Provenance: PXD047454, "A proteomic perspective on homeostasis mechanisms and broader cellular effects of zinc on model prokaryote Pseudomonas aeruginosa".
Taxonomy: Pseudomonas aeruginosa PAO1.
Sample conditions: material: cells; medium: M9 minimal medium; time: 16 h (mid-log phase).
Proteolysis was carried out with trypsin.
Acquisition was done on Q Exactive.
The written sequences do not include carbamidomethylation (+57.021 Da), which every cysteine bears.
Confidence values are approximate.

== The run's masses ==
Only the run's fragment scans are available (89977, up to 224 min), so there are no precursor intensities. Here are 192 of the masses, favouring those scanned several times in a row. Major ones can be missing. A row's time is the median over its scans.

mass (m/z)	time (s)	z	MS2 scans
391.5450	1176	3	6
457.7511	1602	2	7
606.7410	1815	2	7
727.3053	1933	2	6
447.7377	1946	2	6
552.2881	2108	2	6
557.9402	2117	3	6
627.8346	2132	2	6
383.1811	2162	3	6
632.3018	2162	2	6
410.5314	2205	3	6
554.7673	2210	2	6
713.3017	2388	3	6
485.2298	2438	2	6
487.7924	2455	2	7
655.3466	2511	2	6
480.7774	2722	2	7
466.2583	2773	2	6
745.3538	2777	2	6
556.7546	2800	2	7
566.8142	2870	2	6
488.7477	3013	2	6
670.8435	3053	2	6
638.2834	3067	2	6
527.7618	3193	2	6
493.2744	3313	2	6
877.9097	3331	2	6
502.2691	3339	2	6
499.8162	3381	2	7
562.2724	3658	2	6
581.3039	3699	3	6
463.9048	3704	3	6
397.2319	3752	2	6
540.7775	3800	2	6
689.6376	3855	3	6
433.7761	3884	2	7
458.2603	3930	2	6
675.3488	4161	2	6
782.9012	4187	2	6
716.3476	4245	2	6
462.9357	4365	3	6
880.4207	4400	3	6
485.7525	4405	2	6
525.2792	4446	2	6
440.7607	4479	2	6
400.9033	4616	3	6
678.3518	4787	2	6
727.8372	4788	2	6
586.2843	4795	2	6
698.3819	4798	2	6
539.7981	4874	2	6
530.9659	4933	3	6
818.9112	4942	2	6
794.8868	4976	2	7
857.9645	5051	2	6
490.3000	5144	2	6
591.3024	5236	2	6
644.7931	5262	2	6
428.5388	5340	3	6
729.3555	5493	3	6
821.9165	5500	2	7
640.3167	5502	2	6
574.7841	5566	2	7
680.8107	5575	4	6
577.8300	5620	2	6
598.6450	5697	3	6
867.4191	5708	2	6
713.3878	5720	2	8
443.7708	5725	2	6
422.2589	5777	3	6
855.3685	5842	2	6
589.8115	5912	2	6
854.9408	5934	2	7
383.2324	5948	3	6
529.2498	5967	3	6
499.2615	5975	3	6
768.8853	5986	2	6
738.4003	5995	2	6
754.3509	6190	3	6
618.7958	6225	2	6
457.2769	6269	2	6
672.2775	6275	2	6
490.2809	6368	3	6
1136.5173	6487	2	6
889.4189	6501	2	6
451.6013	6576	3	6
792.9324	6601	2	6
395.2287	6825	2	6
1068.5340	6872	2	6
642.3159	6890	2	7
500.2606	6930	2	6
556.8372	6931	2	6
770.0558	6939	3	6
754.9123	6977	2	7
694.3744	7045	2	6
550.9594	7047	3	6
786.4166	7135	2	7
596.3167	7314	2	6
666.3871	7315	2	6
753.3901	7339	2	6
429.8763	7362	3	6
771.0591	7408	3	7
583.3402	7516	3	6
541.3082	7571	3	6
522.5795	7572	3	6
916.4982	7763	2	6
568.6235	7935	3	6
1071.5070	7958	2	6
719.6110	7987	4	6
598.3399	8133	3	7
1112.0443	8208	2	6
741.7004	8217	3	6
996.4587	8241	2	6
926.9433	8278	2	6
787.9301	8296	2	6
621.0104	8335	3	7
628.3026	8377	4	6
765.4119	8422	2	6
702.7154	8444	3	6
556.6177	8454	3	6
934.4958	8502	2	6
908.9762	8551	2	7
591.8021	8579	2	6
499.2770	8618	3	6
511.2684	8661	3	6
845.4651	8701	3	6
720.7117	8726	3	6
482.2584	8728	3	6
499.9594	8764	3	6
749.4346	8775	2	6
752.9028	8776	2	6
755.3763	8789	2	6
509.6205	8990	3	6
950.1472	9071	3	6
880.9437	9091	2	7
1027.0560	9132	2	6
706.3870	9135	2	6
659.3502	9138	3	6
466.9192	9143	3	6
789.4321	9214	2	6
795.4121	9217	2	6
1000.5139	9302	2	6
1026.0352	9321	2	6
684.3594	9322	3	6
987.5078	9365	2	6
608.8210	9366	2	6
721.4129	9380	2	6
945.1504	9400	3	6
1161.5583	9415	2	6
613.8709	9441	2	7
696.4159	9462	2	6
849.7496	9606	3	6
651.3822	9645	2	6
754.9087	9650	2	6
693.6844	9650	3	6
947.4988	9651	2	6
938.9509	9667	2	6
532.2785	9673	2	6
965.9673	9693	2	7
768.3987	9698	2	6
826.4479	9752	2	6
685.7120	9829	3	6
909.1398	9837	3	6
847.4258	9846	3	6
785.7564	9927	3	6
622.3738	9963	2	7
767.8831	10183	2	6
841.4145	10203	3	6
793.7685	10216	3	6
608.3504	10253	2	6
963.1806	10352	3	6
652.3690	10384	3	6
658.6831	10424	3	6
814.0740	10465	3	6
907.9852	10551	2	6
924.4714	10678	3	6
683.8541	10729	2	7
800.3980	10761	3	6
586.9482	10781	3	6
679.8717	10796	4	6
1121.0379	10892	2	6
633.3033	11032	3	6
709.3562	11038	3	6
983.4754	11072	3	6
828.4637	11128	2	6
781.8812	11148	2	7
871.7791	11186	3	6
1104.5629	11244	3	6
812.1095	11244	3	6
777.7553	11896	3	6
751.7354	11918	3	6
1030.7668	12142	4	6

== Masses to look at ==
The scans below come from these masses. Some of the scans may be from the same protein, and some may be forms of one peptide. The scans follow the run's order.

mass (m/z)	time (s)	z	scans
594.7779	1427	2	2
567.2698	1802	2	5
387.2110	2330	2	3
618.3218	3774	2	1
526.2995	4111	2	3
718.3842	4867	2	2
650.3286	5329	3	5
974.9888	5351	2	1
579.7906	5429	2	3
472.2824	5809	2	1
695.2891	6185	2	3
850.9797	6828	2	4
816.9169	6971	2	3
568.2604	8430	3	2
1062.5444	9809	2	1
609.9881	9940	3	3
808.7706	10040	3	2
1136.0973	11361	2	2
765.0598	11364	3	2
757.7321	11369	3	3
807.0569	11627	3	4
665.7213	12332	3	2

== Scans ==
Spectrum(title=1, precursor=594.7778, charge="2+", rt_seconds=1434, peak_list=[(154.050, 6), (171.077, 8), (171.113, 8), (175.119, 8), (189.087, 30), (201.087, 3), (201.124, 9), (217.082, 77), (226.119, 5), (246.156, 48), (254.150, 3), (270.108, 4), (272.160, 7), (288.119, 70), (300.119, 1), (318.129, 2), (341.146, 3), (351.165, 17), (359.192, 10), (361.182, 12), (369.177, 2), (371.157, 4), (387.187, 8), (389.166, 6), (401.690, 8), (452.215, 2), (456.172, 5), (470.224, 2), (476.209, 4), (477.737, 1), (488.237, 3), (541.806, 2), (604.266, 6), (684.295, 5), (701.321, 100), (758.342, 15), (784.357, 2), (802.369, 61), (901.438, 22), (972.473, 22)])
Sequence: SEAVTPQDDAR
Match confidence: confident
Fragment ions: 175.119 y1, 246.156 y2, 361.182 y3, 476.209 y4, 604.266 y5, 701.321 y6, 351.165 y6^2, 802.369 y7, 401.690 y7^2, 901.438 y8, 972.473 y9, 217.082 b2, 288.119 b3, 387.187 b4, 488.237 b5, 684.295 y6-17, 784.357 y7-18, 477.737 y9-18^2, 270.108 b3-18, 369.177 b4-18, 470.224 b5-18, 189.087 a2, 359.192 a4, 171.113 int AV, 201.087 int EA, 201.124 int VT, 226.119 int PQ, 254.150 int AVT-18, 272.160 int AVT, 341.146 int PQD, 456.172 int PQDD

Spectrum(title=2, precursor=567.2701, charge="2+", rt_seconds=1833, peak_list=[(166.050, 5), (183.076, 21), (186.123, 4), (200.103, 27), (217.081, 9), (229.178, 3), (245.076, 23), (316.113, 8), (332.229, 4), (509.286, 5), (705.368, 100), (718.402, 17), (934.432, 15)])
Sequence: AQNDPGAYAAR
Match confidence: tentative
Fragment ions: 705.368 y7, 934.432 y9, 200.103 b2, 183.076 b2-17

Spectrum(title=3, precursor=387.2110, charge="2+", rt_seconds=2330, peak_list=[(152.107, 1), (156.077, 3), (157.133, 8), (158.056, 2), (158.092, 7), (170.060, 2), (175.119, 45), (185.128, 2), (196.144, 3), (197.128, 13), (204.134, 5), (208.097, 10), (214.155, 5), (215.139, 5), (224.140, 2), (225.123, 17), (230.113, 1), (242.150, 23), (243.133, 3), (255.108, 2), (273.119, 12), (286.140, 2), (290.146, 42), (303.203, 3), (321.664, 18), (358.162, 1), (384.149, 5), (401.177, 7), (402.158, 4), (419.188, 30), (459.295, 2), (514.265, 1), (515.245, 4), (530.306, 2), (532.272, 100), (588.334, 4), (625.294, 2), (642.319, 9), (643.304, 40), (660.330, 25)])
Sequence: LGALDER
Match confidence: doubtful
Could also be: LAGIEDR - doubtful; LAVAEDR - doubtful; LAGIDER - doubtful
Fragment ions (top candidate): 175.119 y1, 419.188 y3, 532.272 y4, 660.330 y6, 242.150 b3, 158.092 y1-17, 401.177 y3-18, 402.158 y3-17, 514.265 y4-18, 515.245 y4-17, 642.319 y6-18, 643.304 y6-17, 321.664 y6-18^2, 224.140 b3-18, 214.155 a3, 157.133 int AL-28, 185.128 int AL, 358.162 int LDE

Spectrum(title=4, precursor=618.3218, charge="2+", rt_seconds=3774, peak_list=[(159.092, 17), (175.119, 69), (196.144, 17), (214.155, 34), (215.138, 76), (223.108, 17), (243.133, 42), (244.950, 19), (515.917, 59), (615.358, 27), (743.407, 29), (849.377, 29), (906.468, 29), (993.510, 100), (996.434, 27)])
Sequence: IESYQQVNVR
Match confidence: confident
Fragment ions: 175.119 y1, 615.358 y5, 743.407 y6, 906.468 y7, 993.510 y8, 243.133 b2, 215.138 a2

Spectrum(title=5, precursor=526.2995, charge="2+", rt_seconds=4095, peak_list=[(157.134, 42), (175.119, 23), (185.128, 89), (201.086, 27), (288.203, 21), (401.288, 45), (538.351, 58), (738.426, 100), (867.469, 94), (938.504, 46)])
Sequence: LAEAEHLLR
Match confidence: confident
Fragment ions: 175.119 y1, 288.203 y2, 401.288 y3, 538.351 y4, 738.426 y6, 867.469 y7, 938.504 y8, 185.128 b2, 157.134 a2, 201.086 int AE

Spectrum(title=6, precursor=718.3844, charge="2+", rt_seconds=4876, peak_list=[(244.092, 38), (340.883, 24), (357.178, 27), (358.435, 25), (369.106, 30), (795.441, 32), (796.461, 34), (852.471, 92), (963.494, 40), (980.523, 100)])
Sequence: AGDLVQGPALQNPR
Match confidence: fairly confident
Fragment ions: 795.441 y7, 852.471 y8, 980.523 y9, 244.092 b3, 357.178 b4, 963.494 y9-17

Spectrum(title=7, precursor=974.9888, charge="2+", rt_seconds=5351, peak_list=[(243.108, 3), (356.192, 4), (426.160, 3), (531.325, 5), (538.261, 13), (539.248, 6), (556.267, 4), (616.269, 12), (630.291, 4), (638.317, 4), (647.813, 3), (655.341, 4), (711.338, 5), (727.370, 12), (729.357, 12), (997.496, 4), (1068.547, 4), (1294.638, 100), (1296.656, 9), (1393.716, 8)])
Sequence: EAAGNLVPEAQAAPATEGRP
Match confidence: fairly confident
Fragment ions: 727.370 y7, 997.496 y10, 1068.547 y11, 1294.638 y13, 647.813 y13^2, 1393.716 y14, 556.267 b6, 655.341 b7, 426.160 b5-17, 538.261 b6-18, 539.248 b6-17, 638.317 b7-17, 243.108 int AGN, 356.192 int AGNL

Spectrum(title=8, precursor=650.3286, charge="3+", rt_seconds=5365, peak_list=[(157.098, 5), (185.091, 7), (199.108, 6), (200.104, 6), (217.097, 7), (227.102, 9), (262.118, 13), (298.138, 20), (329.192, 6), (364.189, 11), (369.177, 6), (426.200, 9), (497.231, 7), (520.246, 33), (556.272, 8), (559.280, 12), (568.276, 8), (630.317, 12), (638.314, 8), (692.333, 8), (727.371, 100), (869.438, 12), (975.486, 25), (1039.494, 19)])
Sequence: EAAGNLVPEAQAAPATEGRP
Match confidence: fairly confident
Fragment ions: 329.192 y3, 559.280 y5, 630.317 y6, 727.371 y7, 364.189 y7^2, 869.438 y9, 556.272 b6, 638.314 b7-17, 199.108 int PE-28, 200.104 int AQ, 227.102 int PE, 298.138 int PEA, 426.200 int PEAQ, 497.231 int PEAQA

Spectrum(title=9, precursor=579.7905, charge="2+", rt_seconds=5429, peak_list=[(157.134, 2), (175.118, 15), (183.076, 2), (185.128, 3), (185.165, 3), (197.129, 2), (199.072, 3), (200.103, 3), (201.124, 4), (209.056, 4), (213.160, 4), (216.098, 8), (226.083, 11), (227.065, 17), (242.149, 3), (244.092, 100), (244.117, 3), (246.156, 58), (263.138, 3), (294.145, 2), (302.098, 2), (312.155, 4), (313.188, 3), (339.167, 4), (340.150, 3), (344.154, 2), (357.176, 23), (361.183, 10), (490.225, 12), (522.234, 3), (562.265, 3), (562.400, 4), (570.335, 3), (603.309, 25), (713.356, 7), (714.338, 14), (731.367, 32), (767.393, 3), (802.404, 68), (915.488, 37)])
Sequence: DQLAQLEDAR
Match confidence: confident
Fragment ions: 175.118 y1, 246.156 y2, 361.183 y3, 490.225 y4, 603.309 y5, 731.367 y6, 802.404 y7, 915.488 y8, 244.092 b2, 357.176 b3, 344.154 y3-17, 713.356 y6-18, 714.338 y6-17, 226.083 b2-18, 227.065 b2-17, 339.167 b3-18, 340.150 b3-17, 216.098 a2, 157.134 int LA-28, 185.128 int LA, 200.103 int AQ, 242.149 int QL, 313.188 int QLA

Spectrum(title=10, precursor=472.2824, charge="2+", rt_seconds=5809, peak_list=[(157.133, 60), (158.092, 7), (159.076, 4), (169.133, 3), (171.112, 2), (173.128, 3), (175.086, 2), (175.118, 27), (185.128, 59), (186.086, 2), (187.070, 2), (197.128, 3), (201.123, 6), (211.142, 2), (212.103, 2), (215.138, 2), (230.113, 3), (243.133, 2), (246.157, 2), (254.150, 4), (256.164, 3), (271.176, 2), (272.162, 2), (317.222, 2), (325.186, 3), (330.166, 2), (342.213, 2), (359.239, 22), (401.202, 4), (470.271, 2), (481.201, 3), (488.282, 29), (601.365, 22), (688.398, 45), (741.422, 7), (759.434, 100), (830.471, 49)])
Sequence: LAASLEALR
Match confidence: confident
Fragment ions: 175.118 y1, 359.239 y3, 488.282 y4, 601.365 y5, 688.398 y6, 759.434 y7, 830.471 y8, 185.128 b2, 256.164 b3, 158.092 y1-17, 271.176 y2-17, 342.213 y3-17, 470.271 y4-18, 741.422 y7-18, 325.186 b4-18, 157.133 a2, 159.076 int AS, 173.128 int SL-28, 201.123 int SL, 212.103 int AAS-18, 215.138 int LE-28, 230.113 int AAS, 243.133 int LE, 254.150 int ASL-18, 272.162 int ASL, 330.166 int SLE, 401.202 int ASLE

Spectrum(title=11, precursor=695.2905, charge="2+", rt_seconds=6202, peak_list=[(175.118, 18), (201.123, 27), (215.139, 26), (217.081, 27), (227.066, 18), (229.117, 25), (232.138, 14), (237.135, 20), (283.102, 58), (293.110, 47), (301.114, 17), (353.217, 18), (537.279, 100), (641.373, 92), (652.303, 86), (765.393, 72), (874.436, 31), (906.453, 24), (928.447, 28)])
Sequence: EDGCYLDGTFGR
Match confidence: confident
Fragment ions: 175.118 y1, 232.138 y2, 537.279 y5, 652.303 y6, 765.393 y7, 928.447 y8, 227.066 b2-18, 217.081 a2, 201.123 int LD-28, 229.117 int LD

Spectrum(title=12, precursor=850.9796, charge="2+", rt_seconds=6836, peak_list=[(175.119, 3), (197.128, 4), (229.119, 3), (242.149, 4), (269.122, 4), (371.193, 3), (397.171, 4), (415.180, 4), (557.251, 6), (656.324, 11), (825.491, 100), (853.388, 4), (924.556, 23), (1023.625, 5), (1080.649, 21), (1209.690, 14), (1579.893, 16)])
Sequence: none found

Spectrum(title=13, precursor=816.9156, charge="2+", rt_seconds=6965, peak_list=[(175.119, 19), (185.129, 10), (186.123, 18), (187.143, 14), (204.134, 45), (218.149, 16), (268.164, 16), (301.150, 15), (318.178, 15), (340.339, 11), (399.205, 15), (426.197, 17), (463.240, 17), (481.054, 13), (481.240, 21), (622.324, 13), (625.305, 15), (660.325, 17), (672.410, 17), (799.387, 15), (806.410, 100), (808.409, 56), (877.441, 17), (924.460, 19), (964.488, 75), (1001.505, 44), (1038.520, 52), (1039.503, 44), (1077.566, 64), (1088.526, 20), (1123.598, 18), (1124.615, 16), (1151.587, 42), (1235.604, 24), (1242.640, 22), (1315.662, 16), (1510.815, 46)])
Sequence: none found

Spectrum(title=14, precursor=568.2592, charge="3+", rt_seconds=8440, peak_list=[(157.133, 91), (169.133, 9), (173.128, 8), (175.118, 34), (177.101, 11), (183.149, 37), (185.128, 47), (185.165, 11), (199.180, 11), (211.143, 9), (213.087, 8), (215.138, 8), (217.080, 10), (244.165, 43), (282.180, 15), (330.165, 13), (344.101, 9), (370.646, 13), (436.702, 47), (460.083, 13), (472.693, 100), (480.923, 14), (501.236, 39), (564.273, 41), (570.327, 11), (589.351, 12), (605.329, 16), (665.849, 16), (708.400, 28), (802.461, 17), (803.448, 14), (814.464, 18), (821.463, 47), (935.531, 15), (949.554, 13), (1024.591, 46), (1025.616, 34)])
Sequence: unidentified

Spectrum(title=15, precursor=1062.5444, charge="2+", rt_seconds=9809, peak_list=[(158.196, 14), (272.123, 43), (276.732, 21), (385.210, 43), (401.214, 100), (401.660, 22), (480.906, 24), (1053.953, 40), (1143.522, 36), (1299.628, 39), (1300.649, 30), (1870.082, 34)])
Sequence: VDGVLLDLGVSSPQLDDPER
Match confidence: tentative
Fragment ions: 401.214 y3, 1143.522 y10, 1299.628 y12, 272.123 b3, 385.210 int DGVL

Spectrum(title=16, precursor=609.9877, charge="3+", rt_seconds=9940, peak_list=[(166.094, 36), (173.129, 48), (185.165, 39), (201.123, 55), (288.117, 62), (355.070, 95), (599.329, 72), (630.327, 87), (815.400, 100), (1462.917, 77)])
Sequence: TADLAEVITVANPAWEK
Match confidence: tentative
Fragment ions: 630.327 y5, 815.400 y7, 288.117 b3

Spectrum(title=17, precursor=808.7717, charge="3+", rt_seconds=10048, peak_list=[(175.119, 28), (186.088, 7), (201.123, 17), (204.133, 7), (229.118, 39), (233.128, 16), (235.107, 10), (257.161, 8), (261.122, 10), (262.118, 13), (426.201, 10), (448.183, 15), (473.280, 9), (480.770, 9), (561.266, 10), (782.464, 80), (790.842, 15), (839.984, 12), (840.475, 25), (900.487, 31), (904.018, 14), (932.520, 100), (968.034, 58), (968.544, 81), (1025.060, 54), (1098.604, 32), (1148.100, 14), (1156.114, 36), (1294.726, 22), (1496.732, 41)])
Sequence: IDFNAGQDIRPLLAGEQLAQVR
Match confidence: confident
Fragment ions: 175.119 y1, 473.280 y4, 900.487 y8, 1294.726 y12, 782.464 y14^2, 839.984 y15^2, 904.018 y16^2, 932.520 y17^2, 968.034 y18^2, 1025.060 y19^2, 1098.604 y20^2, 1156.114 y21^2, 229.118 b2, 561.266 b5, 257.161 y2-17, 201.123 a2, 186.088 int NA, 262.118 int FN, 448.183 int DFNA, 968.544 y18^2 isotope

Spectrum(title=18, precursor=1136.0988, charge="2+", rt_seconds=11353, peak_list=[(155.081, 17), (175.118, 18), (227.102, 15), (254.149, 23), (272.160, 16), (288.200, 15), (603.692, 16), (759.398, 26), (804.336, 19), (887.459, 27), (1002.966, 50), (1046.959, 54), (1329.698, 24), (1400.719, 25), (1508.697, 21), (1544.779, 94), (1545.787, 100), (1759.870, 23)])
Sequence: LSALQDVGSATELVQGADDILR
Match confidence: fairly confident
Fragment ions: 175.118 y1, 288.200 y2, 759.398 y7, 887.459 y8, 1329.698 y12, 1400.719 y13, 1544.779 y15, 272.160 b3, 254.149 b3-18, 1545.787 y15 isotope

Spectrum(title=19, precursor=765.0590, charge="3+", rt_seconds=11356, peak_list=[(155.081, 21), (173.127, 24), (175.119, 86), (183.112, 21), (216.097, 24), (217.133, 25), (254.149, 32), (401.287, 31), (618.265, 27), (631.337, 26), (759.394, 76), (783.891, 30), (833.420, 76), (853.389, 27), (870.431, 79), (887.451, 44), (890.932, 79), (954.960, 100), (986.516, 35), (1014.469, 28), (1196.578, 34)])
Sequence: LSALQDVGSATELVQGADDILR + a sodium ion in place of a proton (+21.982 Da) (site open)
Match confidence: tentative
Fragment ions: 175.119 y1, 401.287 y3, 631.337 y5, 759.394 y7, 887.451 y8, 986.516 y9, 783.891 y15^2, 833.420 y16^2, 890.932 y17^2, 954.960 y18^2, 870.431 y8-17, 183.112 b2-18, 254.149 b3-18, 173.127 a2, 216.097 int GSA

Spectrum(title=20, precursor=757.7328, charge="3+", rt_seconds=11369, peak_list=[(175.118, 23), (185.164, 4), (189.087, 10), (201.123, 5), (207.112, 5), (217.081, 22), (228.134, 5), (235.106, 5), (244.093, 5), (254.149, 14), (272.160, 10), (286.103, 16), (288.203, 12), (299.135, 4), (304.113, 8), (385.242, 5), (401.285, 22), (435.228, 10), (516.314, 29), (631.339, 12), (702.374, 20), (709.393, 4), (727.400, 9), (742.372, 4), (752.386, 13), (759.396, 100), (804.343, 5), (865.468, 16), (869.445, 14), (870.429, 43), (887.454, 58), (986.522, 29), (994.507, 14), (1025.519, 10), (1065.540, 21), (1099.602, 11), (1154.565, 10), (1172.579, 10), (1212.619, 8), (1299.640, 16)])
The same neutral mass as scan 18, in a different charge state and at about the same time. Shared peaks include scan 18's b3, y1, y2, y7 and y8.
Sequence: LSALQDVGSATELVQGADDILR
Match confidence: confident
Fragment ions: 175.118 y1, 288.203 y2, 401.285 y3, 516.314 y4, 631.339 y5, 702.374 y6, 759.396 y7, 887.454 y8, 986.522 y9, 1099.602 y10, 201.123 b2, 272.160 b3, 385.242 b4, 727.400 b7, 1172.579 b12, 742.372 y7-17, 869.445 y8-18, 870.429 y8-17, 435.228 y8-18^2, 254.149 b3-18, 709.393 b7-18, 1025.519 b11-18, 1154.565 b12-18, 228.134 int VQ, 244.093 int QD
Another precursor seems to contribute: SESFAELFEESLK (2+), giving 217.081 b2, 304.113 b3, 865.468 y7, 994.507 y8, 1065.540 y9, 1212.619 y10, 1299.640 y11

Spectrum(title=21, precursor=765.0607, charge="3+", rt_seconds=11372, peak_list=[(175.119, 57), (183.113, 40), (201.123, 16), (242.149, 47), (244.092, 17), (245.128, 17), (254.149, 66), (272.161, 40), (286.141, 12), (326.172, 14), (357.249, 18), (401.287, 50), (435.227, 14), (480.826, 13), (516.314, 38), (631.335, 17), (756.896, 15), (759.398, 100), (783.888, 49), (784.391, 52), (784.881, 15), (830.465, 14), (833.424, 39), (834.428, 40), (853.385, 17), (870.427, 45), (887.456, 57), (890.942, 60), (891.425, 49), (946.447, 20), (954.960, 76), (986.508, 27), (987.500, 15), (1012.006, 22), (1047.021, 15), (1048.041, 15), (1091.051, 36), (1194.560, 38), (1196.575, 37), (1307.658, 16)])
Relative to scan 18, this peptide measures about 21.98 Da heavier. Shared peaks include that scan's b3, y1, y7 and y8.
Sequence: LSALQDVGSATELVQGADDILR + a sodium ion in place of a proton (+21.982 Da) (site open)
Match confidence: fairly confident
Fragment ions: 175.119 y1, 401.287 y3, 516.314 y4, 631.335 y5, 759.398 y7, 887.456 y8, 783.888 y15^2, 833.424 y16^2, 890.942 y17^2, 954.960 y18^2, 1047.021 y20^2, 201.123 b2, 272.161 b3, 1194.560 b12, 1307.658 b13, 870.427 y8-17, 435.227 y8-18^2, 946.447 y18-17^2, 183.113 b2-18, 254.149 b3-18, 242.149 int LQ, 244.092 int QD, 784.391 y15^2 isotope

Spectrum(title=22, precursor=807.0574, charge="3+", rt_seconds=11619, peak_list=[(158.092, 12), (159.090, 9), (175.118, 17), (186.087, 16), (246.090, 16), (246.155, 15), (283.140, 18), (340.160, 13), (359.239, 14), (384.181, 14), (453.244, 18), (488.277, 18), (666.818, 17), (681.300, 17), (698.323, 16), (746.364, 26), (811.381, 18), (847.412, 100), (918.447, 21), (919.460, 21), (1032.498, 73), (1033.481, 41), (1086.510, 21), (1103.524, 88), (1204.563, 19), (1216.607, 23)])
Sequence: MNPGQGISAAEFIANATEEEIAR
Match confidence: confident
Fragment ions: 175.118 y1, 246.155 y2, 359.239 y3, 488.277 y4, 746.364 y6, 847.412 y7, 918.447 y8, 1032.498 y9, 1103.524 y10, 1216.607 y11, 246.090 b2, 698.323 b7, 158.092 y1-17, 1086.510 y10-17, 681.300 b7-17, 186.087 int GQ, 283.140 int PGQ, 340.160 int PGQG, 453.244 int PGQGI

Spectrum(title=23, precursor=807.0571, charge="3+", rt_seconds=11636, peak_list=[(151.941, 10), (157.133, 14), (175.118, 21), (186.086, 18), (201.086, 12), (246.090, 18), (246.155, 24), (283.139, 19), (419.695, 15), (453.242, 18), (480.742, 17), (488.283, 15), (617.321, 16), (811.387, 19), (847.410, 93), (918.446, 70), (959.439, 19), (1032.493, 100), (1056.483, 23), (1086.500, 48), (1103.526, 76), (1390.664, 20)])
The same precursor as scan 22 and at about the same time. Shared peaks include that scan's b2, y1, y2, y4, y7, y8, y9 and y10.
Sequence: MNPGQGISAAEFIANATEEEIAR
Match confidence: fairly confident
Fragment ions: 175.118 y1, 246.155 y2, 488.283 y4, 617.321 y5, 847.410 y7, 918.446 y8, 1032.493 y9, 1103.526 y10, 246.090 b2, 1056.483 b11, 1086.500 y10-17, 186.086 int GQ, 201.086 int AE, 283.139 int PGQ, 453.242 int PGQGI

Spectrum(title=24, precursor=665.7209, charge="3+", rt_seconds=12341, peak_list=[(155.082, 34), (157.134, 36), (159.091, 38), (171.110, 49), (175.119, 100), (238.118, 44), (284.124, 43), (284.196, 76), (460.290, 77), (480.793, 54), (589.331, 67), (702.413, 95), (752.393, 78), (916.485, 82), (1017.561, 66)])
Sequence: VALIAPASAIATDVLEATLR
Match confidence: fairly confident
Fragment ions: 175.119 y1, 460.290 y4, 589.331 y5, 702.413 y6, 1017.561 y9, 171.110 b2, 284.196 b3

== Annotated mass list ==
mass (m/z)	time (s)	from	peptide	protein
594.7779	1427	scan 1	SEAVTPQDDAR	Heme biosynthesis operon protein HemX (Q9HTT7)
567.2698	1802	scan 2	AQNDPGAYAAR (uncertain)	Heme biosynthesis operon protein HemX (Q9HTT7), if the peptide is right
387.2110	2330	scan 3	LGALDER (only a guess)	-
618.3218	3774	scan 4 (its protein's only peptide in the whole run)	IESYQQVNVR	DUF2802 domain-containing protein (Q9I3P7) (rests on one peptide)
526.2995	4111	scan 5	LAEAEHLLR	Heme biosynthesis operon protein HemX (Q9HTT7)
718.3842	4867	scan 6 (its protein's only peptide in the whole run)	AGDLVQGPALQNPR	Probable NADH dehydrogenase (Q9I4R8) (rests on one peptide)
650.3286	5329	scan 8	EAAGNLVPEAQAAPATEGRP	Heme biosynthesis operon protein HemX (Q9HTT7)
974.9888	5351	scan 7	EAAGNLVPEAQAAPATEGRP	Heme biosynthesis operon protein HemX (Q9HTT7)
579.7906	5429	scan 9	DQLAQLEDAR	Heme biosynthesis operon protein HemX (Q9HTT7)
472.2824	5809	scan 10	LAASLEALR	Heme biosynthesis operon protein HemX (Q9HTT7)
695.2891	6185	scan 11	EDGCYLDGTFGR	rsmH
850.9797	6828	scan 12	not assigned	-
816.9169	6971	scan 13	not assigned	-
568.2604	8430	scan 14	not assigned	-
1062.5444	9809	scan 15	VDGVLLDLGVSSPQLDDPER (uncertain)	rsmH, if the peptide is right
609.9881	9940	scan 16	TADLAEVITVANPAWEK (uncertain)	rsmH, if the peptide is right
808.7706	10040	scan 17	IDFNAGQDIRPLLAGEQLAQVR	Heme biosynthesis operon protein HemX (Q9HTT7)
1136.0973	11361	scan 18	LSALQDVGSATELVQGADDILR	Heme biosynthesis operon protein HemX (Q9HTT7)
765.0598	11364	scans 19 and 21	LSALQDVGSATELVQGADDILR and a sodium ion in place of a proton (+21.982 Da), position not fixed by the fragments	Heme biosynthesis operon protein HemX (Q9HTT7)
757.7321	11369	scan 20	LSALQDVGSATELVQGADDILR	Heme biosynthesis operon protein HemX (Q9HTT7)
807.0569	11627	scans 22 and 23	MNPGQGISAAEFIANATEEEIAR	rsmH
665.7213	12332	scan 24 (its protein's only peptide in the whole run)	VALIAPASAIATDVLEATLR	PA5198 (rests on one peptide)

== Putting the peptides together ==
- Scans 1, 5, 7, 8, 9, 10, 17, 18, 20 and 21: 7 peptides of Heme biosynthesis operon protein HemX (PA5258, Q9HTT7). These scans cover residues 2-12, 66-75, 135-143, 149-170, 184-192, 255-276 and 357-376 of its 376 residues. Scans 2 and 19 may belong here too.
- Scans 11, 22 and 23: 2 peptides of Ribosomal RNA small subunit methyltransferase H (rsmH, Q9HVZ5). These scans cover residues 23-34 and 130-152 of its 313 residues. Scans 15 and 16 may belong here too.